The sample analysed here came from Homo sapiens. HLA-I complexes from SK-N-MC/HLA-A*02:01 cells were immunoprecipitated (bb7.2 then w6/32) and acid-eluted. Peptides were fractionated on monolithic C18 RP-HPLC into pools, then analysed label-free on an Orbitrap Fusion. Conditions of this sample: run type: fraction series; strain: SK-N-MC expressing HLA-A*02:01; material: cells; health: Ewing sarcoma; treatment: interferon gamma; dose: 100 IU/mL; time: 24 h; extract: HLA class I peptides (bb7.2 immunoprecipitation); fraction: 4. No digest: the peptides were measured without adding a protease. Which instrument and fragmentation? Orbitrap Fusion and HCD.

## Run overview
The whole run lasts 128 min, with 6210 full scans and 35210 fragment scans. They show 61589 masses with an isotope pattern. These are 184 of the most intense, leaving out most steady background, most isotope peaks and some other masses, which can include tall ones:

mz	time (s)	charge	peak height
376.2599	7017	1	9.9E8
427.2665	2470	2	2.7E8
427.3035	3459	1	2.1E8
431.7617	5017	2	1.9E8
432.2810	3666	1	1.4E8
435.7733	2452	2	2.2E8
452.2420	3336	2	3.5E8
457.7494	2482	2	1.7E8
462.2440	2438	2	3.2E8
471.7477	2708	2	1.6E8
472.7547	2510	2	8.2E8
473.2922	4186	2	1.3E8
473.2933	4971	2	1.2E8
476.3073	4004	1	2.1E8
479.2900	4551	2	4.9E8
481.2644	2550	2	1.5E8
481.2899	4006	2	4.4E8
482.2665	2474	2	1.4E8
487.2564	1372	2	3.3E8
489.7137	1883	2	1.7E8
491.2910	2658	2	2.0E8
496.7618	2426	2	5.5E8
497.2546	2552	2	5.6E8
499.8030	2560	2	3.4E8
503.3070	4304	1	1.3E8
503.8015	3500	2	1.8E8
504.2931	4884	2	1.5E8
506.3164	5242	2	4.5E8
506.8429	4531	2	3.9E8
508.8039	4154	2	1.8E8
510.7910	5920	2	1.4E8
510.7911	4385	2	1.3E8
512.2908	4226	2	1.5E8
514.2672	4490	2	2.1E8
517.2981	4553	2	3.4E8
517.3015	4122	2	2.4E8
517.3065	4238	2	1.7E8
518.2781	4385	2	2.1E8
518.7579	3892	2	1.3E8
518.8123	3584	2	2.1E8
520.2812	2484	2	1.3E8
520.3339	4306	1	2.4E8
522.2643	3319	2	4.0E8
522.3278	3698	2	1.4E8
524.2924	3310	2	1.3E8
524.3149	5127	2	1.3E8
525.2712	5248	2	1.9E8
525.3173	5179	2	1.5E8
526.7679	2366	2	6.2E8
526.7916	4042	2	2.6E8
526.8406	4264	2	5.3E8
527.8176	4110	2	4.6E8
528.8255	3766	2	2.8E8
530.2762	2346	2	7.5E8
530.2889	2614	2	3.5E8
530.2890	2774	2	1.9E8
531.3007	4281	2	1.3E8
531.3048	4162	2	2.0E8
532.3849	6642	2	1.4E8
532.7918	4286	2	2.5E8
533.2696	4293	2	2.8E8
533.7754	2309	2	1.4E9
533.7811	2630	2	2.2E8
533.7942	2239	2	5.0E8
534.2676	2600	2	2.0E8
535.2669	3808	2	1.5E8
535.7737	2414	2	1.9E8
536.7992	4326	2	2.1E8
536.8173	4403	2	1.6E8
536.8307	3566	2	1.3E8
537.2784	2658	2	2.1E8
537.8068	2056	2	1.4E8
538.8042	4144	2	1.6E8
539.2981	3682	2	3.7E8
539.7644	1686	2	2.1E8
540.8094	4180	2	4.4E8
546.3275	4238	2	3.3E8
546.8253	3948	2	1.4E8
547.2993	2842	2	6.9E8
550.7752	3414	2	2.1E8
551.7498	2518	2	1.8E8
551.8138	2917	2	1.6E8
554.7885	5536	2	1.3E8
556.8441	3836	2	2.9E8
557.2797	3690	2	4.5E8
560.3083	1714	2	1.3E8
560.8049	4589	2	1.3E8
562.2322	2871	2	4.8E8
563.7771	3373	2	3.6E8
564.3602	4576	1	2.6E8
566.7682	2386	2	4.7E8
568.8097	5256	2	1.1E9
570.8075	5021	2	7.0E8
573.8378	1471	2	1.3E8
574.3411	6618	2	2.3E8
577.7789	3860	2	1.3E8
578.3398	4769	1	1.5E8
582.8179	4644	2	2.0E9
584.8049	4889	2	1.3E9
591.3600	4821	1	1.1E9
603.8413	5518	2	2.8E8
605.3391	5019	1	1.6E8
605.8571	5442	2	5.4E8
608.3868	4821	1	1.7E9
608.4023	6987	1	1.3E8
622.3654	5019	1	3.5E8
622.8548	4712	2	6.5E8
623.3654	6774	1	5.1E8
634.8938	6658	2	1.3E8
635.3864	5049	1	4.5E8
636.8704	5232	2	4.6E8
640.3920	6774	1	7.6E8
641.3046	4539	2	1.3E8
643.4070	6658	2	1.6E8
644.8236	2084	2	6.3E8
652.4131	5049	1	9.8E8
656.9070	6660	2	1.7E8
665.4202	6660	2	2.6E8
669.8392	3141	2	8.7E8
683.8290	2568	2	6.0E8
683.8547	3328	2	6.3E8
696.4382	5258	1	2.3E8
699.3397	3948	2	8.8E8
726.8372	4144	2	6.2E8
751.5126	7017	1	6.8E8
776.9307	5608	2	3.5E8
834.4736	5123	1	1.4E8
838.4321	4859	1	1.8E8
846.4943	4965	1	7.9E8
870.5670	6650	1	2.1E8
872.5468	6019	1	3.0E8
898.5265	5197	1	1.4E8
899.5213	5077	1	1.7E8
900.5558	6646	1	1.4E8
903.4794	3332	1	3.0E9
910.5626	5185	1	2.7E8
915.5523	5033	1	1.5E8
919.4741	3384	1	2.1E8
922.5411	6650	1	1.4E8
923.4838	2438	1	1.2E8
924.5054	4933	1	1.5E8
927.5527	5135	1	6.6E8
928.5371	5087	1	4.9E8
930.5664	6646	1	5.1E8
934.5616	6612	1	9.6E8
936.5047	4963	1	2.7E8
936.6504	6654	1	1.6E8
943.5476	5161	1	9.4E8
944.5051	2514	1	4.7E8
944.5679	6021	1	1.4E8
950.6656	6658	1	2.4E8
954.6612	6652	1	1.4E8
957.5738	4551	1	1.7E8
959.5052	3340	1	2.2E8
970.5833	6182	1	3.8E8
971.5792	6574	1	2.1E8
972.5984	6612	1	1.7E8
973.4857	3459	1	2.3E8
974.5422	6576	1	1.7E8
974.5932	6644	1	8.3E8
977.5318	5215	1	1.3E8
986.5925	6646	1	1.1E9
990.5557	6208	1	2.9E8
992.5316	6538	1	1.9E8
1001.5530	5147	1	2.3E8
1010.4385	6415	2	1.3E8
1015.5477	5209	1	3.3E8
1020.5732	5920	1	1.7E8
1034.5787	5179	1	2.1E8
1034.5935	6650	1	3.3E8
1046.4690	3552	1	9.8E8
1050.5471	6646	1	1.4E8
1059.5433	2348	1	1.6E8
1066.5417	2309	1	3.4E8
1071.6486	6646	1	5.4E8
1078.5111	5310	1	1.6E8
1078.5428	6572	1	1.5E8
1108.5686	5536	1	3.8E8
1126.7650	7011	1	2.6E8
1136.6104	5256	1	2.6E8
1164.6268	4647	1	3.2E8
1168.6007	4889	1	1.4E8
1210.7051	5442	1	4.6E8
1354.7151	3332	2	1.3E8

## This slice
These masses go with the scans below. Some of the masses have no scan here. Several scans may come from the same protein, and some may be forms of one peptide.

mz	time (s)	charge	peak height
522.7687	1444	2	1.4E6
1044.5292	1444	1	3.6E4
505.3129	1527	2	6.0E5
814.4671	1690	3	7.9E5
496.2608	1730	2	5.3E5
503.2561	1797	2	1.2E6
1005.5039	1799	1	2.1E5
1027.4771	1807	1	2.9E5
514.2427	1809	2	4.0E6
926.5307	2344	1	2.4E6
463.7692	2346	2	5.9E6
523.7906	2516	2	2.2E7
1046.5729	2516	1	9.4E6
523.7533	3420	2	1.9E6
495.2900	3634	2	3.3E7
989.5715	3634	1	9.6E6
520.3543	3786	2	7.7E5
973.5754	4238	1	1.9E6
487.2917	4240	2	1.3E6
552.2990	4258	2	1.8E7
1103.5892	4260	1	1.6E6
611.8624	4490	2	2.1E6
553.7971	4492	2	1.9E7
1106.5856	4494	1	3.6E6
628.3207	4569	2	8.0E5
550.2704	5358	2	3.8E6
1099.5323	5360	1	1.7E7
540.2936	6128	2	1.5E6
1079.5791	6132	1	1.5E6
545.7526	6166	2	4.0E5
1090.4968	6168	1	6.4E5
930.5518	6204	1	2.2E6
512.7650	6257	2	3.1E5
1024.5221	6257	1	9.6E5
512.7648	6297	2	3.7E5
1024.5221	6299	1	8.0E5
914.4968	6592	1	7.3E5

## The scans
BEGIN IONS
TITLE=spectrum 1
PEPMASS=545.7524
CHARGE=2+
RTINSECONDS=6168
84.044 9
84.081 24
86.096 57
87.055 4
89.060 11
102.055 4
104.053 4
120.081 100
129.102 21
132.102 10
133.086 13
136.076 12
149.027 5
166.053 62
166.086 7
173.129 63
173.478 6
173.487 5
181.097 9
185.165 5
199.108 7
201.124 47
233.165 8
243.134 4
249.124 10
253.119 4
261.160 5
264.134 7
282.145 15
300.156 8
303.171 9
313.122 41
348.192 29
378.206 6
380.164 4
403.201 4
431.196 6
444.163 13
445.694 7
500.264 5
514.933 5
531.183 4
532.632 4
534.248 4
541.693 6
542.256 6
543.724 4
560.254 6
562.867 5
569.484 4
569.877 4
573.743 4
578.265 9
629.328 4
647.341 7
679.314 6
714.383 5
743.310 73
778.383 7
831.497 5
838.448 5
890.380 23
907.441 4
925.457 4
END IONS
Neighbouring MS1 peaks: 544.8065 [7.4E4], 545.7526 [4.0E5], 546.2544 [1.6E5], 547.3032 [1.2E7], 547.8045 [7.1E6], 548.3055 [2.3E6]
Peak identities: 86.096 (imm L/I) | 102.055 (y1-CH4SO) | 104.053 (imm M) | 120.081 (imm F) | 166.053 (y1) | 173.129 (a2) | 181.097 (int. PT-H2O) | 199.108 (int. PT) | 201.124 (b2) | 233.165 (int. LF-CO) | 249.124 (y2-CH4SO) | 261.160 (int. LF) | 282.145 (int. PTT-H2O) | 300.156 (int. PTT) | 313.122 (y2) | 348.192 (b3) | 380.164 (y3-CH4SO) | 431.196 (int. PTTM) | 444.163 (y3) | 578.265 (int. PTTMF) | 629.328 (b6-H2O) | 647.341 (b6) | 679.314 (y6-CH4SO) | 743.310 (y6) | 778.383 (b7) | 890.380 (y7) | 907.441 (b8-H2O) | 925.457 (b8)
Putative peptide: SLFPTTMFM[Oxidation]
Reliability: 0.99
Alternatives: n/a
From: NADH-ubiquinone oxidoreductase chain 5 (MT-ND5, P03915)

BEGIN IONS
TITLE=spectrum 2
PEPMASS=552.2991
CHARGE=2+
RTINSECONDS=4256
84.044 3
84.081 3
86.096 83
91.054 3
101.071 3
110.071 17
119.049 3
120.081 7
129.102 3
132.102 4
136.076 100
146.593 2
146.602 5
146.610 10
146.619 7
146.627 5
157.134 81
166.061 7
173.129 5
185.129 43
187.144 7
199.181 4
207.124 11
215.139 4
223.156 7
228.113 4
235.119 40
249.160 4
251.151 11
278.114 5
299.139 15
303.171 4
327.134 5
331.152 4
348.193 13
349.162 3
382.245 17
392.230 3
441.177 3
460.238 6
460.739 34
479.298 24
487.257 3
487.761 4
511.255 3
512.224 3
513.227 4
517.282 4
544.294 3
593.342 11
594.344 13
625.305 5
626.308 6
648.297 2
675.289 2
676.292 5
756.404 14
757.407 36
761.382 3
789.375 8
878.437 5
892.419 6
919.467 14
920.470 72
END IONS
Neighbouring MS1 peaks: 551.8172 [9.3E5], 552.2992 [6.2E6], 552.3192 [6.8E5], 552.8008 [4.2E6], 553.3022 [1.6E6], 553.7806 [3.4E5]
Peak identities: 86.096 (imm L/I) | 110.071 (imm H) | 132.102 (y1) | 136.076 (imm Y) | 157.134 (a2) | 185.129 (b2) | 207.124 (int. PH-CO) | 223.156 (int. HL-CO) | 235.119 (int. PH) | 251.151 (int. HL) | 278.114 (int. YN) | 299.139 (int. YY-CO) | 327.134 (int. YY) | 348.193 (b3) | 349.162 (int. NPH) | 382.245 (y3) | 441.177 (int. YYN) | 460.238 (y7²⁺) | 479.298 (y4) | 511.255 (b4) | 512.224 (int. YNPH) | 593.342 (y5) | 625.305 (b5) | 756.404 (y6) | 919.467 (y7)
Putative peptide: ALYYNPHLL
Reliability: 0.99
Alternatives: n/a
From: Importin-7 (IPO7, O95373)

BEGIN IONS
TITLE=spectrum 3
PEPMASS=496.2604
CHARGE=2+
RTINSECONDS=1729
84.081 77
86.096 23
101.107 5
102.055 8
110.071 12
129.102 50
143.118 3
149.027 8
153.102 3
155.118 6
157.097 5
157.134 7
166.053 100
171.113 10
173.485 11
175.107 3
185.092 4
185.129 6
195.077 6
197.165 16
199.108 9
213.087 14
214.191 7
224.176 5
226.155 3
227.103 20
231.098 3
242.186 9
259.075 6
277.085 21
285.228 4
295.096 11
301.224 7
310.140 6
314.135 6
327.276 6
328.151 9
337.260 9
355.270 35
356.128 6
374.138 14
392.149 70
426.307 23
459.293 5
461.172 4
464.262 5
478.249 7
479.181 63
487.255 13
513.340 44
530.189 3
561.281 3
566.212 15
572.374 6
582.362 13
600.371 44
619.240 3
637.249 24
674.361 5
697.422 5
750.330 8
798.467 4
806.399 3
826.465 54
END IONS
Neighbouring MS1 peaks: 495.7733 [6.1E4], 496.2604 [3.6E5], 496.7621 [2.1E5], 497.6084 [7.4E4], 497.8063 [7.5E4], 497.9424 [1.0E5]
Peak identities: 84.081 (imm K-NH3) | 86.096 (imm L/I) | 101.107 (a1) | 102.055 (imm E) | 157.097 (int. SP-CO) | 157.134 (int. IA-CO) | 166.053 (y1) | 185.092 (int. SP) | 185.129 (int. IA) | 199.108 (int. PE-CO) | 214.191 (a2) | 224.176 (b2-H2O) | 227.103 (int. PE) | 231.098 (y2-CH4SO) | 242.186 (b2) | 277.085 (y2-H2O) | 295.096 (y2) | 314.135 (int. SPE) | 327.276 (a3) | 328.151 (y3-CH4SO) | 337.260 (b3-H2O) | 355.270 (b3) | 374.138 (y3-H2O) | 392.149 (y3) | 426.307 (b4) | 461.172 (y4-H2O) | 464.262 (prec-CH4SO²⁺) | 479.181 (y4) | 487.255 (prec-H2O²⁺) | 513.340 (b5) | 566.212 (y5) | 572.374 (a6) | 582.362 (b6-H2O) | 600.371 (b6) | 619.240 (y6-H2O) | 637.249 (y6) | 697.422 (b7) | 750.330 (y7) | 798.467 (a8) | 826.465 (b8)
Putative peptide: KIIASSPEM[Oxidation]
Reliability: 0.99
Alternatives: n/a
From: Pyrroline-5-carboxylate reductase 2 (PYCR2, Q96C36)

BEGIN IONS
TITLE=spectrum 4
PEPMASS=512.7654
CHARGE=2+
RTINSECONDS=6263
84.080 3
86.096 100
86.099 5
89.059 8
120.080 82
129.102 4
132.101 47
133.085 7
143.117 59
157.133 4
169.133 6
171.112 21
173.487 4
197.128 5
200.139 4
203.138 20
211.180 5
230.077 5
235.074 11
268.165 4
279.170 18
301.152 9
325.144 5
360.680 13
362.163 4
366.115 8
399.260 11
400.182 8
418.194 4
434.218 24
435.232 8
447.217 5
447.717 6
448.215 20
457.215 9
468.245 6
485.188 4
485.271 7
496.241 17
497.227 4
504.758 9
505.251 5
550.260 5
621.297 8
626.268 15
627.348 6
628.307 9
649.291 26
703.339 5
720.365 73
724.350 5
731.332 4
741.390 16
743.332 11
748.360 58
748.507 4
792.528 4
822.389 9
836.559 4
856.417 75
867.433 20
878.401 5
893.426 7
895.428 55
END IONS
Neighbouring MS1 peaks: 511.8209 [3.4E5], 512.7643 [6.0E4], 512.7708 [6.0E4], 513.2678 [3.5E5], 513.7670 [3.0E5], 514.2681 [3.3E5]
Peak identities: 86.096 (imm L/I) | 120.080 (imm F) | 132.101 (y1) | 203.138 (y2) | 235.074 (b2) | 268.165 (int. PVA) | 366.115 (b3) | 399.260 (y4) | 626.268 (b5) | 822.389 (b7) | 893.426 (b8)
Putative peptide: SM[Oxidation]MFIPVAL
Reliability: 0.95
Alternatives: SMM[Oxidation]FIPVAL [0.05]
From: NADH-ubiquinone oxidoreductase chain 5 (MT-ND5, P03915)

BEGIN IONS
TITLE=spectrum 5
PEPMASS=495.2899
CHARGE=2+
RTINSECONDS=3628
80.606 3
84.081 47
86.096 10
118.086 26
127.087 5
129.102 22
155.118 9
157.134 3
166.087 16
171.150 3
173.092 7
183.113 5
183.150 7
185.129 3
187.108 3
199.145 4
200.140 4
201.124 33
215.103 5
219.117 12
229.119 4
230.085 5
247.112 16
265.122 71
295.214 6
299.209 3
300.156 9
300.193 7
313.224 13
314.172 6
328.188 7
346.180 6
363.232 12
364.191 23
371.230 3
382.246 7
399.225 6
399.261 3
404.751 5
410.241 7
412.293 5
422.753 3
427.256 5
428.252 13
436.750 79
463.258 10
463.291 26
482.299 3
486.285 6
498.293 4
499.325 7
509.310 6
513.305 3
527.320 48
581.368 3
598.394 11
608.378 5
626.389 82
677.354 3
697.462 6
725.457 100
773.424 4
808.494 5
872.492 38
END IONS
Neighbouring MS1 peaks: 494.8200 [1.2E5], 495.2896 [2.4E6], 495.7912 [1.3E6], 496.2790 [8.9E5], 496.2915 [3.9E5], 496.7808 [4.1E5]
Peak identities: 84.081 (imm K-NH3) | 86.096 (imm L/I) | 118.086 (y1) | 157.134 (int. AI-CO) | 171.150 (int. VV-CO) | 183.113 (b2-NH3) | 185.129 (int. AI) | 187.108 (int. DV-CO) | 199.145 (int. VV) | 200.140 (b2) | 201.124 (y2-CH4SO) | 215.103 (int. DV) | 229.119 (int. ID) | 247.112 (y2-H2O) | 265.122 (y2) | 295.214 (b3-H2O) | 300.156 (int. AID) | 300.193 (y3-CH4SO) | 313.224 (b3) | 314.172 (int. DVV) | 328.188 (int. IDV) | 346.180 (y3-H2O) | 363.232 (b7²⁺) | 364.191 (y3) | 399.225 (int. AIDV) | 399.261 (y4-CH4SO) | 410.241 (b4-H2O) | 427.256 (int. IDVV) | 428.252 (b4) | 436.750 (b8²⁺) | 463.258 (y4) | 463.291 (prec-CH4SO²⁺) | 486.285 (prec-H2O²⁺) | 499.325 (a5) | 509.310 (b5-H2O) | 527.320 (b5) | 598.394 (a6) | 608.378 (b6-H2O) | 626.389 (b6) | 677.354 (y6) | 697.462 (a7) | 725.457 (b7) | 808.494 (b8-CH4SO) | 872.492 (b8)
Putative peptide: KAIDVVVM[Oxidation]V
Reliability: 0.99
Alternatives: n/a
From: TRAF3-interacting protein 1 (TRAF3IP1, Q8TDR0)

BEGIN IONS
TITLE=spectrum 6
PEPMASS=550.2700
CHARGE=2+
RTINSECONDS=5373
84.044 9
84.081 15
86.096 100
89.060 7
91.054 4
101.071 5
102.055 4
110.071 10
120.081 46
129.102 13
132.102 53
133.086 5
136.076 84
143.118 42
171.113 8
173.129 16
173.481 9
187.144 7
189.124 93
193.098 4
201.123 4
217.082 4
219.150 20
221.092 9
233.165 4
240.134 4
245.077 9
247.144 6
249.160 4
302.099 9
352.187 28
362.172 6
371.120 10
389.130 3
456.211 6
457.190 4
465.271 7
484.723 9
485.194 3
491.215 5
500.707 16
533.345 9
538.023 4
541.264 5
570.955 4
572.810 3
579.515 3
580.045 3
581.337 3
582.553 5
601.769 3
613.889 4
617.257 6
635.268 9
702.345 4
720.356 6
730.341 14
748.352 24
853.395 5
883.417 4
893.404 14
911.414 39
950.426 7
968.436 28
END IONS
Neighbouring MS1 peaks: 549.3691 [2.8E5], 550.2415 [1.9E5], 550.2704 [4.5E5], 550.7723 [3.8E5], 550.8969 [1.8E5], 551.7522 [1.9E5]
Peak identities: 84.044 (imm E-H2O) | 86.096 (imm L/I) | 102.055 (imm E) | 120.081 (imm F) | 132.102 (y1) | 136.076 (imm Y) | 171.113 (y2-H2O) | 173.129 (int. SL-CO) | 189.124 (y2) | 193.098 (int. YG-CO) | 201.123 (int. SL) | 217.082 (int. DE-CO) | 219.150 (a2) | 221.092 (int. YG) | 245.077 (int. DE) | 247.144 (b2) | 302.099 (int. DEG) | 352.187 (y3) | 362.172 (b3) | 389.130 (int. DEGS) | 465.271 (y4) | 491.215 (b4) | 541.264 (prec-H2O²⁺) | 617.257 (b6-H2O) | 635.268 (b6) | 720.356 (y7-H2O) | 730.341 (b7-H2O) | 748.352 (b7) | 853.395 (y8) | 883.417 (a8) | 893.404 (b8-H2O) | 911.414 (b8) | 950.426 (b9-H2O) | 968.436 (b9)
Putative peptide: FVDEGSLYGL
Reliability: 0.99
Alternatives: n/a
From: U3 small nucleolar RNA-associated protein 18 homolog (UTP18, Q9Y5J1)

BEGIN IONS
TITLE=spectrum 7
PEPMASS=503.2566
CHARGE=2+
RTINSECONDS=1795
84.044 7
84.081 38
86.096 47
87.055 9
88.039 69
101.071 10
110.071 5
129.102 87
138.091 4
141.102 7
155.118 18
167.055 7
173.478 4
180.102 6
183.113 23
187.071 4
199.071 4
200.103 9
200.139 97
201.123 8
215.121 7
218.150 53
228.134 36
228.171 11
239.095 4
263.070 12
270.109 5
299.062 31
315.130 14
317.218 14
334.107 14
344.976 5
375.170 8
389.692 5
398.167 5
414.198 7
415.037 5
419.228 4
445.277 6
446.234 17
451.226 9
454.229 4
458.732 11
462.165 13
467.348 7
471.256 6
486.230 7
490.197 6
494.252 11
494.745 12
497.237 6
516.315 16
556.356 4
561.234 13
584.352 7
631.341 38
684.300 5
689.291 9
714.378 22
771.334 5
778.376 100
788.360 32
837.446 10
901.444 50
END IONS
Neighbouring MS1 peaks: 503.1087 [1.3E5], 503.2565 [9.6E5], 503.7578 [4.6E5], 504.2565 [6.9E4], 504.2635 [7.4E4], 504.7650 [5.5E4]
Peak identities: 84.044 (imm Q-NH3) | 84.081 (imm K-NH3) | 86.096 (imm L/I) | 87.055 (a1) | 88.039 (imm D) | 101.071 (imm Q) | 187.071 (int. DA) | 200.103 (int. AQ) | 200.139 (a2) | 201.123 (y2-NH3) | 218.150 (y2) | 228.134 (b2) | 228.171 (int. VK) | 263.070 (int. M[Oxidation]D) | 315.130 (int. DAQ) | 317.218 (y3) | 334.107 (int. M[Oxidation]DA) | 375.170 (b3) | 389.692 (y7²⁺) | 414.198 (int. DAQV) | 445.277 (y4) | 446.234 (y8²⁺) | 458.732 (b8²⁺) | 462.165 (int. M[Oxidation]DAQ) | 471.256 (prec-CH4SO²⁺) | 490.197 (b4) | 494.252 (prec-H2O²⁺) | 494.745 (prec-NH3²⁺) | 497.237 (b5-CH4SO) | 516.315 (y5) | 561.234 (b5) | 631.341 (y6) | 689.291 (b6) | 714.378 (y7-CH4SO) | 771.334 (b7-NH3) | 778.376 (y7) | 788.360 (b7)
Putative peptide: NLM[Oxidation]DAQVKA
Reliability: 0.99
Alternatives: n/a
From: T-complex protein 1 subunit theta (CCT8, P50990)

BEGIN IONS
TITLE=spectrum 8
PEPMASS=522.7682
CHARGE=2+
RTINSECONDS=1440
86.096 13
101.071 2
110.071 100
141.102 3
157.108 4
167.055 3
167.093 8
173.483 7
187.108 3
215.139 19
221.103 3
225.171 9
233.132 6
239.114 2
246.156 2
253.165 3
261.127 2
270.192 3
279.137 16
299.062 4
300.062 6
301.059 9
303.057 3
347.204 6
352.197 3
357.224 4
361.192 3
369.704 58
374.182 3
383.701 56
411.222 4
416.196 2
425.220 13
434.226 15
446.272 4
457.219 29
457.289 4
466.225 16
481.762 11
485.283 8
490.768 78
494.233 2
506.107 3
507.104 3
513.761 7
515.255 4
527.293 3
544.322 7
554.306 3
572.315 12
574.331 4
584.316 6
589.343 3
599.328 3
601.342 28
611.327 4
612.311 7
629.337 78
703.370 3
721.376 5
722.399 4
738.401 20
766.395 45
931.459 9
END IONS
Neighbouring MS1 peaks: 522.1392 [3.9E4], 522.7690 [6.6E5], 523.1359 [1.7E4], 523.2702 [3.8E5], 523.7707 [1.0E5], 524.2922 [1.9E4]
Peak identities: 86.096 (imm L/I) | 101.071 (imm Q) | 110.071 (imm H) | 215.139 (y2-CH4SO) | 253.165 (b2-NH3) | 261.127 (y2-H2O) | 270.192 (b2) | 279.137 (y2) | 352.197 (y3-CH4SO) | 357.224 (b3) | 383.701 (b7²⁺) | 416.196 (y3) | 457.219 (b8²⁺) | 457.289 (a4) | 485.283 (b4) | 490.768 (prec-CH4SO²⁺) | 513.761 (prec-H2O²⁺) | 544.322 (a5) | 554.306 (b5-H2O) | 572.315 (b5) | 601.342 (a6) | 611.327 (b6-H2O) | 612.311 (b6-NH3) | 629.337 (b6) | 738.401 (a7) | 766.395 (b7)
Putative peptide: RLSQSGHM[Oxidation]L
Reliability: 0.99
Alternatives: n/a
From: E3 SUMO-protein ligase RanBP2 (RANBP2, P49792) (or a close relative)

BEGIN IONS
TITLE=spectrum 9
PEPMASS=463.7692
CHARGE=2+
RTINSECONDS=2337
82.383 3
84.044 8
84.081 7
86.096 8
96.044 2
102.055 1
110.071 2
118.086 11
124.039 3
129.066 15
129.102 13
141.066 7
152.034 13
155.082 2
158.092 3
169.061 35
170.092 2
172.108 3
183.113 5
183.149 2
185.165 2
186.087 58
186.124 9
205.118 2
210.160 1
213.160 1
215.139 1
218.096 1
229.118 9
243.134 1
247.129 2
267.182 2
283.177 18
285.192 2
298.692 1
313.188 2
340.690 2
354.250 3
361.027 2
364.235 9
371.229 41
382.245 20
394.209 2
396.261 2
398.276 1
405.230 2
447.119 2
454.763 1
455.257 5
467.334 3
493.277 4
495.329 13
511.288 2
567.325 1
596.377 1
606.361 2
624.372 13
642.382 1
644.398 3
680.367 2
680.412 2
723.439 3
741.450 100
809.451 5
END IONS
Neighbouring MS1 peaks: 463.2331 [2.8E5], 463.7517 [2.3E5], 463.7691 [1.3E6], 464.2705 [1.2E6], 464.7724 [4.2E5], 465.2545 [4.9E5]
Peak identities: 84.044 (imm E-H2O) | 84.081 (imm K-NH3) | 86.096 (imm L/I) | 102.055 (imm E) | 118.086 (y1) | 155.082 (int. PG) | 158.092 (a2) | 169.061 (b2-NH3) | 185.165 (int. VI-CO) | 186.087 (b2) | 186.124 (int. GK) | 213.160 (int. VI) | 215.139 (int. IE-CO) | 229.118 (y2-H2O) | 243.134 (int. IE) | 247.129 (y2) | 283.177 (int. PGK) | 285.192 (int. GKV) | 371.229 (y7²⁺) | 382.245 (int. PGKV) | 398.276 (int. GKVI) | 405.230 (b8²⁺) | 454.763 (prec-H2O²⁺) | 455.257 (prec-NH3²⁺) | 495.329 (int. PGKVI) | 567.325 (b6) | 624.372 (int. PGKVIE) | 644.398 (y6) | 680.412 (b7) | 723.439 (y7-H2O) | 741.450 (y7) | 809.451 (b8)
Putative peptide: GQPGKVIEV
Reliability: 0.99
Alternatives: n/a
From: Ester hydrolase C11orf54 (C11orf54, Q9H0W9)

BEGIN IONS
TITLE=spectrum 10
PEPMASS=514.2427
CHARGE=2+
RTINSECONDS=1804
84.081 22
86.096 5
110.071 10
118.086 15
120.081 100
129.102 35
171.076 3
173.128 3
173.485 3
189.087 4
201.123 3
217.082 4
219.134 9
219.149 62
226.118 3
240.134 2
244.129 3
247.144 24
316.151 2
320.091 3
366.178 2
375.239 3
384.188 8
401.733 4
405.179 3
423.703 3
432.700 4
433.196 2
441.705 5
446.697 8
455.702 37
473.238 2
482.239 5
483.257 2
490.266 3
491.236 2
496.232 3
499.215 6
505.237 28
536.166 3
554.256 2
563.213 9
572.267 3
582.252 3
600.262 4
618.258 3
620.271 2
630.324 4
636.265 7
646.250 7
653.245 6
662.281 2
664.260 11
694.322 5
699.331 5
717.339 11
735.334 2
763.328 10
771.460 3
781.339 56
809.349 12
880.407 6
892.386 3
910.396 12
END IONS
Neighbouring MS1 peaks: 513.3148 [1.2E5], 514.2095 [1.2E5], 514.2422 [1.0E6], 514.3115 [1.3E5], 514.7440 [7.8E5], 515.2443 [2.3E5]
Peak identities: 84.081 (imm K-NH3) | 118.086 (y1) | 120.081 (imm F) | 189.087 (int. DT-CO) | 201.123 (y2-H2O) | 217.082 (int. DT) | 219.134 (y2) | 219.149 (a2) | 244.129 (int. KD) | 247.144 (b2) | 316.151 (y3-H2O) | 320.091 (int. DGM[Oxidation]) | 375.239 (b3) | 405.179 (b7²⁺) | 446.697 (b8-H2O²⁺) | 455.702 (b8²⁺) | 473.238 (b4-NH3) | 482.239 (prec-CH4SO²⁺) | 490.266 (b4) | 505.237 (prec-H2O²⁺) | 630.324 (b6-CH4SO) | 653.245 (y6) | 694.322 (b6) | 717.339 (y7-CH4SO) | 763.328 (y7-H2O) | 781.339 (y7) | 809.349 (b7) | 880.407 (y8) | 892.386 (b8-H2O) | 910.396 (b8)
Putative peptide: FVKDGM[Oxidation]DTV
Reliability: 0.99
Alternatives: n/a
From: E3 SUMO-protein ligase RanBP2 (RANBP2, P49792)

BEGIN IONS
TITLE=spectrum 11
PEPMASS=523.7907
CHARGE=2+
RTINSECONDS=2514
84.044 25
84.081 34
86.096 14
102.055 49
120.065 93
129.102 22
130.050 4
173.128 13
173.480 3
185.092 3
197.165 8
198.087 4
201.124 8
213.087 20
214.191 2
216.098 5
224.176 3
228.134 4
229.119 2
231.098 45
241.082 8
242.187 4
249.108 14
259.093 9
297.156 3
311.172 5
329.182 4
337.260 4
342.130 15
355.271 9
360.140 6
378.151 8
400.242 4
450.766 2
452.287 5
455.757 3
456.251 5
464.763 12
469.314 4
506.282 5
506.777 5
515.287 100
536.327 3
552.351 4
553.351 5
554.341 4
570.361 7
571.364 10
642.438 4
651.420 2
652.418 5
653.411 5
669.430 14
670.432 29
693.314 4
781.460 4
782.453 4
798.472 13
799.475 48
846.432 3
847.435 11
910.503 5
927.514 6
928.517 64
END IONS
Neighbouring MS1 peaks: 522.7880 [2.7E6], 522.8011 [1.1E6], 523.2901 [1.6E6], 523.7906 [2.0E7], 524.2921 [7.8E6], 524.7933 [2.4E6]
Peak identities: 84.044 (imm E-H2O) | 84.081 (imm K-NH3) | 86.096 (imm L/I) | 102.055 (y1-H2O) | 120.065 (y1) | 173.128 (int. TV-CO) | 198.087 (int. NT-H2O) | 201.124 (int. TV) | 214.191 (a2) | 216.098 (int. NT) | 224.176 (b2-H2O) | 228.134 (int. LN) | 229.119 (int. VE) | 231.098 (y2-H2O) | 241.082 (int. EE-H2O) | 242.187 (b2) | 249.108 (y2) | 259.093 (int. EE) | 311.172 (int. LNT-H2O) | 329.182 (int. LNT) | 337.260 (b3-H2O) | 355.271 (b3) | 360.140 (y3-H2O) | 378.151 (y3) | 452.287 (b4-NH3) | 469.314 (b4) | 552.351 (b5-H2O) | 570.361 (b5) | 651.420 (b6-H2O) | 669.430 (b6) | 798.472 (b7) | 927.514 (b8)
Putative peptide: KLLNTVEET
Reliability: 0.99
Alternatives: n/a
From: Kinesin-like protein KIF11 (KIF11, P52732)

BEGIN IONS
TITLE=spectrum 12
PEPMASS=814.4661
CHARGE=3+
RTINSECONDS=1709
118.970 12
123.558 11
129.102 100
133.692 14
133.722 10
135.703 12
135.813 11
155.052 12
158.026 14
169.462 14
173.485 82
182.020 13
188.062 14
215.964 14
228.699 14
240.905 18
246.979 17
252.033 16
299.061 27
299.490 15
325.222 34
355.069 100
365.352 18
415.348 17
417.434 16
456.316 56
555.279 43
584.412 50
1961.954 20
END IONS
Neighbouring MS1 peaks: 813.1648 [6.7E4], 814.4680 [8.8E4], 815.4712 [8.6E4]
Peak identities: no assignments
Putative peptide: not identified

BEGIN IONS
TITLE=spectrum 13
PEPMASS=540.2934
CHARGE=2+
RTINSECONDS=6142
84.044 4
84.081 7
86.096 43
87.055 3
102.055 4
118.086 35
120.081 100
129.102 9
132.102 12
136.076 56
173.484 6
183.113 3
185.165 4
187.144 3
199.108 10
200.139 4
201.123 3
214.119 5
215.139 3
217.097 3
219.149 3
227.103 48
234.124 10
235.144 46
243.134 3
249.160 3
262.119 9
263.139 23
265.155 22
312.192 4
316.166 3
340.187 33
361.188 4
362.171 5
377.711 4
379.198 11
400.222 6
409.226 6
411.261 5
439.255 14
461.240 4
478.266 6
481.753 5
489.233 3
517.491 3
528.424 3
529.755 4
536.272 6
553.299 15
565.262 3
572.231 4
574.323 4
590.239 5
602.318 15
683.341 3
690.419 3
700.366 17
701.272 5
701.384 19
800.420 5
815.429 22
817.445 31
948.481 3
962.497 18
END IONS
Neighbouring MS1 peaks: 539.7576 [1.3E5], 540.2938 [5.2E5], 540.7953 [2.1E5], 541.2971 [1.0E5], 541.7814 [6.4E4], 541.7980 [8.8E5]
Peak identities: 84.044 (imm E-H2O) | 86.096 (imm L/I) | 87.055 (imm N) | 102.055 (imm E) | 118.086 (y1) | 120.081 (imm F) | 136.076 (imm Y) | 199.108 (int. PE-CO) | 214.119 (int. VN) | 215.139 (int. EI-CO) | 227.103 (int. PE) | 234.124 (int. NF-CO) | 235.144 (a2) | 243.134 (int. EI) | 262.119 (int. NF) | 263.139 (b2) | 265.155 (y2) | 340.187 (int. PEI) | 361.188 (y3-H2O) | 362.171 (y3-NH3) | 379.198 (y3) | 439.255 (int. VPEI) | 461.240 (y4-NH3) | 478.266 (y4) | 489.233 (b4) | 553.299 (int. PEIVN) | 574.323 (y5-NH3) | 602.318 (b5) | 700.366 (int. PEIVNF) | 701.384 (b6) | 800.420 (y7-NH3) | 815.429 (b7) | 817.445 (y7) | 962.497 (b8)
Putative peptide: YVPEIVNFV
Reliability: 0.99
Alternatives: n/a
From: Cysteine--tRNA ligase, cytoplasmic (CARS1, P49589)

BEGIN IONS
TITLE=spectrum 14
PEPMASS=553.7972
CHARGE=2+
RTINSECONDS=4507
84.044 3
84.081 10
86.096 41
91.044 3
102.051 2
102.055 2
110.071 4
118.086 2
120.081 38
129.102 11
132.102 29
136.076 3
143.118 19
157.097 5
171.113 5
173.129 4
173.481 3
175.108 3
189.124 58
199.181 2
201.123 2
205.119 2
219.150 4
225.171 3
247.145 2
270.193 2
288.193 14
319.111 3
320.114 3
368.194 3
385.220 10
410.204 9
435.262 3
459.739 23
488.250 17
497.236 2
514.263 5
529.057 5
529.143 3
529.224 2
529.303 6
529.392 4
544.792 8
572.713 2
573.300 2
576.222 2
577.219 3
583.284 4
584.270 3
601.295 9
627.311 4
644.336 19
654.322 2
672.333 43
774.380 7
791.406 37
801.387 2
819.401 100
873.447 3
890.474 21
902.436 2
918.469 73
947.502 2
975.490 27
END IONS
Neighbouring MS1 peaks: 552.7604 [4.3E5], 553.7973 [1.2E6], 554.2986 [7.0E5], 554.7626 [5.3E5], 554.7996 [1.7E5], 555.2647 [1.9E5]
Peak identities: 84.044 (imm E-H2O) | 86.096 (imm L/I) | 102.055 (imm E) | 120.081 (imm F) | 129.102 (int. VG-CO) | 132.102 (y1) | 157.097 (int. VG) | 171.113 (y2-H2O) | 189.124 (y2) | 219.150 (int. FV-CO) | 247.145 (int. FV) | 270.193 (b2) | 288.193 (y3) | 368.194 (b3-NH3) | 385.220 (b3) | 410.204 (b7²⁺) | 435.262 (y4) | 459.739 (b8²⁺) | 488.250 (b9²⁺) | 497.236 (b4-NH3) | 514.263 (b4) | 544.792 (prec-H2O²⁺) | 573.300 (a5) | 583.284 (b5-H2O) | 584.270 (b5-NH3) | 601.295 (b5) | 644.336 (a6) | 654.322 (b6-H2O) | 672.333 (b6) | 791.406 (a7) | 801.387 (b7-H2O) | 819.401 (b7) | 890.474 (a8) | 918.469 (b8) | 947.502 (a9) | 975.490 (b9)
Putative peptide: RLDESAFVGL
Reliability: 0.99
Alternatives: n/a
From: Leucine-rich repeats and immunoglobulin-like domains protein 2 (LRIG2, O94898)

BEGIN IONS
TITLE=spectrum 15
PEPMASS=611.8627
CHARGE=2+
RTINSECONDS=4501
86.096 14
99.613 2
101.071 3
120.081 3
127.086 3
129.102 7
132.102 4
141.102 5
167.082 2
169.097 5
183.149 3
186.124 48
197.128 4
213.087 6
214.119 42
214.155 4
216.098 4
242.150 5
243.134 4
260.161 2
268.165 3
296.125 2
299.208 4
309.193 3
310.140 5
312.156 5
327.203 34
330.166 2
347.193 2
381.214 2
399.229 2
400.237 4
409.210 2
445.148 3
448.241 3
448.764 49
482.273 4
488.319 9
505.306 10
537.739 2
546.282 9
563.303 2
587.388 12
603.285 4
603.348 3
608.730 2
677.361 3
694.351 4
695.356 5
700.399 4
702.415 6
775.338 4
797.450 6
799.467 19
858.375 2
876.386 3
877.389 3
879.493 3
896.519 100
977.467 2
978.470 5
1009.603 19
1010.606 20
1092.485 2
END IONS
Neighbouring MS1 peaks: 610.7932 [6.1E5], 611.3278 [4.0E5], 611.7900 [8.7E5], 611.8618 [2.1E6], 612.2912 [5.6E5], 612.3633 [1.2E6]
Peak identities: 86.096 (imm L/I) | 186.124 (a2) | 213.087 (int. PD) | 214.119 (b2) | 299.208 (a3) | 309.193 (b3-H2O) | 310.140 (int. PPD) | 312.156 (int. PDV) | 327.203 (b3) | 400.237 (y7²⁺) | 409.210 (int. PPDV) | 448.764 (y8²⁺) | 488.319 (y4) | 505.306 (y9²⁺) | 587.388 (y5) | 603.348 (prec-NH3²⁺) | 702.415 (y6) | 799.467 (y7) | 879.493 (y8-NH3) | 896.519 (y8) | 1009.603 (y9) | 1010.606 (y9 M+1)
Putative peptide: NVLPPDVLTRV
Reliability: 0.99
Alternatives: n/a
From: Cysteine--tRNA ligase, cytoplasmic (CARS1, P49589)

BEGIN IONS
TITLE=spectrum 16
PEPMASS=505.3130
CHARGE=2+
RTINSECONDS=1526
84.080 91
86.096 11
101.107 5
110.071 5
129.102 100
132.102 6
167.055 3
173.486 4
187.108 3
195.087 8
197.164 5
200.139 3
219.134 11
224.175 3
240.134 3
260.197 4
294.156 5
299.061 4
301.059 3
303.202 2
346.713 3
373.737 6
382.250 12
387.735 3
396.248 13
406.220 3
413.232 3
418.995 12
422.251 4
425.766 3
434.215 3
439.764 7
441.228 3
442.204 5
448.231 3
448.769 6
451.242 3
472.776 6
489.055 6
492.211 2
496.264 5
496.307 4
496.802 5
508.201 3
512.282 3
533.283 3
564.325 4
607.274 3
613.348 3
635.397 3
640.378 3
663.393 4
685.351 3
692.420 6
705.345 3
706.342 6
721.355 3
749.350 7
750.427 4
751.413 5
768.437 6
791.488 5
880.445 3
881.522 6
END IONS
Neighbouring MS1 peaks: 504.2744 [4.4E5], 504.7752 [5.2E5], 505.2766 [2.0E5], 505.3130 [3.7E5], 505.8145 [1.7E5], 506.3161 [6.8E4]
Peak identities: 84.080 (imm K-NH3) | 86.096 (imm L/I) | 101.107 (a1) | 110.071 (imm H) | 132.102 (y1) | 219.134 (y2) | 224.175 (b2-H2O) | 294.156 (int. GHV) | 346.713 (b6²⁺) | 387.735 (b7-NH3²⁺) | 396.248 (b7²⁺) | 422.251 (int. KGHV) | 439.764 (b8²⁺) | 451.242 (int. QKGH) | 496.307 (prec-H2O²⁺) | 496.802 (prec-NH3²⁺) | 512.282 (y5) | 640.378 (y6) | 692.420 (b6) | 750.427 (y7-H2O) | 751.413 (y7-NH3) | 768.437 (y7) | 791.488 (b7) | 881.522 (y8)
Putative peptide: KLQKGHVSL
Reliability: 0.98
Alternatives: n/a
From: E3 SUMO-protein ligase RanBP2 (RANBP2, P49792)

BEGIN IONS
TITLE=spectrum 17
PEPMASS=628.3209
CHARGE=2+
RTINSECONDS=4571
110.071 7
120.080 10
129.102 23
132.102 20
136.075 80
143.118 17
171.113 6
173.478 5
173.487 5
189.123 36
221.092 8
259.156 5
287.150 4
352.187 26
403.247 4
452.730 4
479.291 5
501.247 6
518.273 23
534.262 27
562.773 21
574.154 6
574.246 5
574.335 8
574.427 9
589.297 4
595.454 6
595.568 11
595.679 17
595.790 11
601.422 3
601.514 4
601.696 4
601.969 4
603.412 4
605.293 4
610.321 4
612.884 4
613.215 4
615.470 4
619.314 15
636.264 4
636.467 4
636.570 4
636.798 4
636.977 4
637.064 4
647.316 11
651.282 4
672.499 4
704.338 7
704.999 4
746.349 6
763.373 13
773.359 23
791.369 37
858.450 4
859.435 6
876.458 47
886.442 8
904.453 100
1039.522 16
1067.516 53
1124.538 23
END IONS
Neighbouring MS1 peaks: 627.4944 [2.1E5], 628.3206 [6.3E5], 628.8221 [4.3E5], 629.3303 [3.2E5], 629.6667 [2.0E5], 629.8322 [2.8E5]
Against scan 6, the neutral mass is about 156.10 Da heavier. Shared peaks include scan 6's y1, y2 and y3. Moved by the same mass: that scan's b2 to 403.247 (b3 here), b3 to 518.273 (b4 here), b4 to 647.316 (b5 here), b6 to 791.369 (b7 here), b7 to 904.453 (b8 here).
Peak identities: 120.080 (imm F) | 132.102 (y1) | 136.075 (imm Y) | 171.113 (y2-H2O) | 189.123 (y2) | 221.092 (int. YG) | 287.150 (b2-NH3) | 352.187 (y3) | 403.247 (b3) | 452.730 (b8²⁺) | 501.247 (b4-NH3) | 518.273 (b4) | 534.262 (b9²⁺) | 562.773 (b10²⁺) | 619.314 (prec-H2O²⁺) | 647.316 (b5) | 704.338 (b6) | 763.373 (a7) | 773.359 (b7-H2O) | 791.369 (b7) | 876.458 (a8) | 886.442 (b8-H2O) | 904.453 (b8) | 1039.522 (a9) | 1067.516 (b9) | 1124.538 (b10)
Putative peptide: RFVDEGSLYGL
Reliability: 0.99
Alternatives: n/a
From: U3 small nucleolar RNA-associated protein 18 homolog (UTP18, Q9Y5J1)

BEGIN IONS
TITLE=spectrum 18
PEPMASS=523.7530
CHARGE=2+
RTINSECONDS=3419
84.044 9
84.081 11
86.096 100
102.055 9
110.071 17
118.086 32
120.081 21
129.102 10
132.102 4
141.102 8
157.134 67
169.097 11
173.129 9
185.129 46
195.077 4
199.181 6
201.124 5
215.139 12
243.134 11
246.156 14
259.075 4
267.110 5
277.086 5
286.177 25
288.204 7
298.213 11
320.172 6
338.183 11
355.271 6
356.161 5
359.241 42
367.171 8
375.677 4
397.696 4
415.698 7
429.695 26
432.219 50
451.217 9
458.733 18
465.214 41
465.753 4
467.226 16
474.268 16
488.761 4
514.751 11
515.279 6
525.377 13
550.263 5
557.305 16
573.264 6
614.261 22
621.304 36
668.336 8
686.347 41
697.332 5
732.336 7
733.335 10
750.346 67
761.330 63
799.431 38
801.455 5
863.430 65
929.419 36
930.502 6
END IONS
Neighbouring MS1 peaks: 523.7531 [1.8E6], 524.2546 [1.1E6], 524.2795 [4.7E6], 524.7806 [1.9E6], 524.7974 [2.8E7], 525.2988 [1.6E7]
Peak identities: 84.044 (imm E-H2O) | 86.096 (imm L/I) | 102.055 (imm E) | 110.071 (imm H) | 118.086 (y1) | 120.081 (imm F) | 173.129 (a2) | 201.124 (b2) | 286.177 (y3) | 320.172 (b3-H2O) | 338.183 (b3) | 429.695 (b7²⁺) | 465.214 (b8²⁺) | 467.226 (b4) | 514.751 (prec-H2O²⁺) | 550.263 (b5-CH4SO) | 614.261 (b5) | 697.332 (b6-CH4SO) | 733.335 (a6) | 761.330 (b6) | 929.419 (b8)
Putative peptide: SLHEM[Oxidation]FPAV
Reliability: 0.99
Alternatives: n/a
From: Tetratricopeptide repeat protein 33 (TTC33, Q6PID6)
Apparently also in the isolation window: ALLEM[Oxidation]DARL (2+), giving 132.102 (y1) | 185.129 (b2) | 288.204 (y2) | 298.213 (b3) | 359.241 (y3) | 474.268 (y4) | 621.304 (y5) | 750.346 (y6) | 863.430 (y7)

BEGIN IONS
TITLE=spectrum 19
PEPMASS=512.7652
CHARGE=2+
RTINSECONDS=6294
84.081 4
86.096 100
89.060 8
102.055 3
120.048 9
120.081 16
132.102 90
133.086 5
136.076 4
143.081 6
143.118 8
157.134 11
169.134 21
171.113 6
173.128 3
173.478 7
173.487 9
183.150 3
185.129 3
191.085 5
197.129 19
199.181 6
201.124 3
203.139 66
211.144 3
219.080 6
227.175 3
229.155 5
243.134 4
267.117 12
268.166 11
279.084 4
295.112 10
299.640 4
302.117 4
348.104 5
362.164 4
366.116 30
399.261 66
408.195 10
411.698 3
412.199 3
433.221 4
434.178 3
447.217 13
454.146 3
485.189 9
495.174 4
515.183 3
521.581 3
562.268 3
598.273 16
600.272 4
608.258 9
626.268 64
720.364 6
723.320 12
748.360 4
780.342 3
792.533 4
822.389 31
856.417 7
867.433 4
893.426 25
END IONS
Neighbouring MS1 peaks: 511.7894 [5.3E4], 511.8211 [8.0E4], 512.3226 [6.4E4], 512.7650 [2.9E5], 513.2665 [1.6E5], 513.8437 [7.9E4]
Same precursor as scan 4. A modification may sit on another residue here, which would move the fragments between the two sites. Recurring here: that scan's b3, b5, b7, b8, y1, y2 and y4.
Peak identities: 86.096 (imm L/I) | 120.081 (imm F) | 132.102 (y1) | 143.118 (int. VA-CO) | 169.134 (int. PV-CO) | 171.113 (int. VA) | 183.150 (int. IP-CO) | 185.129 (y2-H2O) | 191.085 (a2) | 197.129 (int. PV) | 203.139 (y2) | 211.144 (int. IP) | 219.080 (b2) | 267.117 (int. M[Oxidation]F-CO) | 268.166 (int. PVA) | 279.084 (int. MM[Oxidation]) | 295.112 (int. M[Oxidation]F) | 302.117 (b3-CH4SO) | 348.104 (b3-H2O) | 366.116 (b3) | 399.261 (y4) | 408.195 (int. M[Oxidation]FI) | 495.174 (b4-H2O) | 562.268 (b5-CH4SO) | 598.273 (a5) | 608.258 (b5-H2O) | 626.268 (b5) | 723.320 (b6) | 822.389 (b7) | 893.426 (b8)
Putative peptide: SMM[Oxidation]FIPVAL
Reliability: 0.98
Alternatives: n/a
From: NADH-ubiquinone oxidoreductase chain 5 (MT-ND5, P03915)

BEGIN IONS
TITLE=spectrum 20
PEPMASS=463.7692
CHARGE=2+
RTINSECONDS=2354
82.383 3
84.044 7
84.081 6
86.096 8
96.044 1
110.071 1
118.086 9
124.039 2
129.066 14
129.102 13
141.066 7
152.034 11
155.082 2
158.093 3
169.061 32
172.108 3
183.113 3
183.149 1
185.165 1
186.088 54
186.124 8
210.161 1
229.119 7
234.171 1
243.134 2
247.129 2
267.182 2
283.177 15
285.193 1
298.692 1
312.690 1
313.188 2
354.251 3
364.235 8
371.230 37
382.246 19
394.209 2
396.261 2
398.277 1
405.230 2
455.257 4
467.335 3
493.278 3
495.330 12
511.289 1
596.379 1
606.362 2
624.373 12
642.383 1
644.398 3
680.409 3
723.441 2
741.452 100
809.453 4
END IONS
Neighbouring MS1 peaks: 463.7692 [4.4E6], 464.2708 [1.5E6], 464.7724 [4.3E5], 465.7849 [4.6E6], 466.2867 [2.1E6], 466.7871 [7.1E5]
Same precursor as scan 9 and at about the same time. The peaks in common include scan 9's b7, b8, b8²⁺, y1, y2, y6, y7 and y7²⁺.
Peak identities: 84.044 (imm E-H2O) | 84.081 (imm K-NH3) | 86.096 (imm L/I) | 118.086 (y1) | 155.082 (int. PG) | 158.093 (a2) | 169.061 (b2-NH3) | 186.088 (b2) | 186.124 (int. GK) | 229.119 (y2-H2O) | 243.134 (int. IE) | 247.129 (y2) | 283.177 (int. PGK) | 285.193 (int. GKV) | 371.230 (y7²⁺) | 382.246 (int. PGKV) | 398.277 (int. GKVI) | 405.230 (b8²⁺) | 455.257 (prec-NH3²⁺) | 495.330 (int. PGKVI) | 624.373 (int. PGKVIE) | 644.398 (y6) | 680.409 (b7) | 723.441 (y7-H2O) | 741.452 (y7) | 809.453 (b8)
Putative peptide: GQPGKVIEV
Reliability: 0.99
Alternatives: n/a
From: Ester hydrolase C11orf54 (C11orf54, Q9H0W9)

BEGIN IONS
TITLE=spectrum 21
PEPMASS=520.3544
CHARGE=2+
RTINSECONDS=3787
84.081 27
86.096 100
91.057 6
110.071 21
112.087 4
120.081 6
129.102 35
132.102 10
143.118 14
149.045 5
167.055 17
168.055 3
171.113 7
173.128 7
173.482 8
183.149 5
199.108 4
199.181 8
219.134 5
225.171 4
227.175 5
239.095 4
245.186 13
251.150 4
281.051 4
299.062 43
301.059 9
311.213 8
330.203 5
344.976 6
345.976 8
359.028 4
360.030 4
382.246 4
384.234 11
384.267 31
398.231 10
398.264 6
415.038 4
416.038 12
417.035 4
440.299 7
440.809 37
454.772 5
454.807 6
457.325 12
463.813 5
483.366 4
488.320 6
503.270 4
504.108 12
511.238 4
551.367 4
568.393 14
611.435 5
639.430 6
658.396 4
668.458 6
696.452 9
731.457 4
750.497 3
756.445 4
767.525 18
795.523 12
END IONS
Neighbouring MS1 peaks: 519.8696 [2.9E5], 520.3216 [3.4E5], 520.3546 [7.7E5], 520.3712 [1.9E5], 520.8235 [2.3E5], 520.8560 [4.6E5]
Peak identities: 84.081 (imm K-NH3) | 86.096 (imm L/I) | 112.087 (imm R-NH3) | 132.102 (y1) | 227.175 (y2-H2O) | 245.186 (y2) | 311.213 (b6-H2O²⁺) | 398.264 (b8²⁺) | 440.299 (b4) | 454.807 (b9²⁺) | 551.367 (b5-NH3) | 568.393 (b5) | 611.435 (a6) | 639.430 (b6) | 668.458 (a7) | 696.452 (b7) | 767.525 (a8) | 795.523 (b8)
Putative peptide: RLLGKAGVLL
Reliability: 0.99
Alternatives: n/a
From: Thioredoxin domain-containing protein 16 (TXNDC16, Q9P2K2)

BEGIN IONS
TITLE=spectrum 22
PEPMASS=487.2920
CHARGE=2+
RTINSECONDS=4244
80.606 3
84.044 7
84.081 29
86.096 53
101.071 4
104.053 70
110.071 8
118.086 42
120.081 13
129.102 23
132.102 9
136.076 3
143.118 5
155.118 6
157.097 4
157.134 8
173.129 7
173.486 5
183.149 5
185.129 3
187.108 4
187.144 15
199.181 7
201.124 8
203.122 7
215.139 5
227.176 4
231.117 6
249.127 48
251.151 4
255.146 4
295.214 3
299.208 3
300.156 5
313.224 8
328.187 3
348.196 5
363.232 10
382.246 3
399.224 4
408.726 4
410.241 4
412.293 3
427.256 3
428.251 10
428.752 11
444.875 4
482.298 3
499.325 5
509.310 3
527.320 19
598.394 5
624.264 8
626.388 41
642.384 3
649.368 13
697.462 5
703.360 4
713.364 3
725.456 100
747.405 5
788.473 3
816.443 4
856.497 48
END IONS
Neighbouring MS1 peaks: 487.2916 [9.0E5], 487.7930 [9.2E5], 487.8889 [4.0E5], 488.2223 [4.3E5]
Relative to scan 5, this peptide measures about 16.00 Da lighter. Shared peaks include that scan's b3, b4, b5, b6, b7, b7²⁺ and y1. Moved by the same mass, divided by the ion's charge: scan 5's b8 to 856.497, b8²⁺ to 428.752, y2 to 249.127, y3 to 348.196.
Peak identities: 84.081 (imm K-NH3) | 86.096 (imm L/I) | 104.053 (imm M) | 118.086 (y1) | 157.134 (int. AI-CO) | 185.129 (int. AI) | 231.117 (y2-H2O) | 249.127 (y2) | 295.214 (b3-H2O) | 300.156 (int. AID) | 313.224 (b3) | 328.187 (int. IDV) | 348.196 (y3) | 363.232 (b7²⁺) | 399.224 (int. AIDV) | 410.241 (b4-H2O) | 427.256 (int. IDVV) | 428.251 (b4) | 428.752 (b8²⁺) | 499.325 (a5) | 509.310 (b5-H2O) | 527.320 (b5) | 598.394 (a6) | 626.388 (b6) | 697.462 (a7) | 725.456 (b7) | 856.497 (b8)
Putative peptide: KAIDVVVMV
Reliability: 0.99
Alternatives: n/a
From: TRAF3-interacting protein 1 (TRAF3IP1, Q8TDR0)

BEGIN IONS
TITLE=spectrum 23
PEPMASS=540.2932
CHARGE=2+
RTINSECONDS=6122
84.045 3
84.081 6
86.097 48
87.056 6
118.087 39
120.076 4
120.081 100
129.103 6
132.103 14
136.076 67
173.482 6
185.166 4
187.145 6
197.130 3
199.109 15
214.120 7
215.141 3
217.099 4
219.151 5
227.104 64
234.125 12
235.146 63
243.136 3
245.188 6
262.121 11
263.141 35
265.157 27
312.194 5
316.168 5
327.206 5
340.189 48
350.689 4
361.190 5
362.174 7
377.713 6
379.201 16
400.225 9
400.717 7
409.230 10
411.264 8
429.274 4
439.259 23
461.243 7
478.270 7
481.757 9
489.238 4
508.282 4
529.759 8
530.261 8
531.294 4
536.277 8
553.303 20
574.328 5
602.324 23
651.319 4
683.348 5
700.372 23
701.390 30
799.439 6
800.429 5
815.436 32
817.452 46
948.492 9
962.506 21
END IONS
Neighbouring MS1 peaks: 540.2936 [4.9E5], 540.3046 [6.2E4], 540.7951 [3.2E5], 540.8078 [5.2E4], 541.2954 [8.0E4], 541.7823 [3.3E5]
The same precursor as scan 13 and at about the same time. The peaks in common include scan 13's b6, b7, b8, y1, y2, y3, y4 and y7.
Peak identities: 84.045 (imm E-H2O) | 86.097 (imm L/I) | 87.056 (imm N) | 118.087 (y1) | 120.081 (imm F) | 136.076 (imm Y) | 197.130 (int. VP) | 199.109 (int. PE-CO) | 214.120 (int. VN) | 215.141 (int. EI-CO) | 227.104 (int. PE) | 234.125 (int. NF-CO) | 235.146 (a2) | 243.136 (int. EI) | 262.121 (int. NF) | 263.141 (b2) | 265.157 (y2) | 327.206 (int. IVN) | 340.189 (int. PEI) | 361.190 (y3-H2O) | 362.174 (y3-NH3) | 379.201 (y3) | 439.259 (int. VPEI) | 461.243 (y4-NH3) | 478.270 (y4) | 489.238 (b4) | 531.294 (prec-H2O²⁺) | 553.303 (int. PEIVN) | 574.328 (y5-NH3) | 602.324 (b5) | 700.372 (int. PEIVNF) | 701.390 (b6) | 799.439 (y7-H2O) | 800.429 (y7-NH3) | 815.436 (b7) | 817.452 (y7) | 962.506 (b8)
Putative peptide: YVPEIVNFV
Reliability: 0.99
Alternatives: n/a
From: Cysteine--tRNA ligase, cytoplasmic (CARS1, P49589)

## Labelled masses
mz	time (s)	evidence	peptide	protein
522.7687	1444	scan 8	RLSQSGHM[Oxidation]L	RANBP2 (or a close relative)
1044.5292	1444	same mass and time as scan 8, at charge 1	RLSQSGHM[Oxidation]L	RANBP2 (or a close relative)
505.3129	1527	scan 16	KLQKGHVSL	RANBP2
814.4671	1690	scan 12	unknown	-
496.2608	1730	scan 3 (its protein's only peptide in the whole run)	KIIASSPEM[Oxidation]	PYCR2 (rests on one peptide)
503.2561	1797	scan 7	NLM[Oxidation]DAQVKA	CCT8
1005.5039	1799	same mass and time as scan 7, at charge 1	NLM[Oxidation]DAQVKA	CCT8
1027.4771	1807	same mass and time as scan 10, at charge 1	FVKDGM[Oxidation]DTV	RANBP2
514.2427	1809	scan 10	FVKDGM[Oxidation]DTV	RANBP2
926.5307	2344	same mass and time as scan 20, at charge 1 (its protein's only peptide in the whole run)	GQPGKVIEV	C11orf54 (rests on one peptide)
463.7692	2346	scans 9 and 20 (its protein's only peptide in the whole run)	GQPGKVIEV	C11orf54 (rests on one peptide)
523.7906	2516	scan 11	KLLNTVEET	KIF11
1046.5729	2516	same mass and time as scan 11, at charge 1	KLLNTVEET	KIF11
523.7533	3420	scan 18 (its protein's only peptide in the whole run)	SLHEM[Oxidation]FPAV	TTC33 (rests on one peptide)
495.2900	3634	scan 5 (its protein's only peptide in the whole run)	KAIDVVVM[Oxidation]V	TRAF3IP1 (rests on one peptide)
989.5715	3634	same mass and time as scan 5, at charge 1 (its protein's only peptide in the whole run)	KAIDVVVM[Oxidation]V	TRAF3IP1 (rests on one peptide)
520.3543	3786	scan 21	RLLGKAGVLL	TXNDC16
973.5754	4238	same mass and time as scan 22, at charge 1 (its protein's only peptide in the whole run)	KAIDVVVMV	TRAF3IP1 (rests on one peptide)
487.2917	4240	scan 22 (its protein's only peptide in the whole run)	KAIDVVVMV	TRAF3IP1 (rests on one peptide)
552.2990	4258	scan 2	ALYYNPHLL	IPO7
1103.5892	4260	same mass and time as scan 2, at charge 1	ALYYNPHLL	IPO7
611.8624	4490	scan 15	NVLPPDVLTRV	CARS1
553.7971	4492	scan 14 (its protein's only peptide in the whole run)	RLDESAFVGL	LRIG2 (rests on one peptide)
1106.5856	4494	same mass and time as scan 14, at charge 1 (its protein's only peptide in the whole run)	RLDESAFVGL	LRIG2 (rests on one peptide)
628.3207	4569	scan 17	RFVDEGSLYGL	UTP18
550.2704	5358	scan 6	FVDEGSLYGL	UTP18
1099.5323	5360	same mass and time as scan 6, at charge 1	FVDEGSLYGL	UTP18
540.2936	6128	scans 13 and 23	YVPEIVNFV	CARS1
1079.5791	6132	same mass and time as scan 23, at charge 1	YVPEIVNFV	CARS1
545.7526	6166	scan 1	SLFPTTMFM[Oxidation]	MT-ND5
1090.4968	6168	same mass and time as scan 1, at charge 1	SLFPTTMFM[Oxidation]	MT-ND5
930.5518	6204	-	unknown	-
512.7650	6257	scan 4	SM[Oxidation]MFIPVAL (site uncertain)	MT-ND5
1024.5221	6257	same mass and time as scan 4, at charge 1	SM[Oxidation]MFIPVAL (site uncertain)	MT-ND5
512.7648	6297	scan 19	SMM[Oxidation]FIPVAL	MT-ND5
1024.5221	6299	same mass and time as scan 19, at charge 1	SMM[Oxidation]FIPVAL	MT-ND5
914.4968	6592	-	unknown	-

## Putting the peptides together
- Scans 1, 4 and 19: 2 peptides of NADH-ubiquinone oxidoreductase chain 5 (MT-ND5, P03915). These scans cover residues 47-55 and 86-94 of its 603 residues.
- Scans 6 and 17: 2 peptides of U3 small nucleolar RNA-associated protein 18 homolog (UTP18, Q9Y5J1). These scans cover residues 419-429 of its 556 residues.
- Scans 8, 10 and 16: 3 peptides of E3 SUMO-protein ligase RanBP2 (RANBP2, P49792). These scans cover residues 350-358, 3046-3054 and 3191-3199 of its 3224 residues. 1 of the peptides could also come from a close relative.
- Scans 13, 15 and 23: 2 peptides of Cysteine--tRNA ligase, cytoplasmic (CARS1, P49589). These scans cover residues 231-241 and 244-252 of its 748 residues.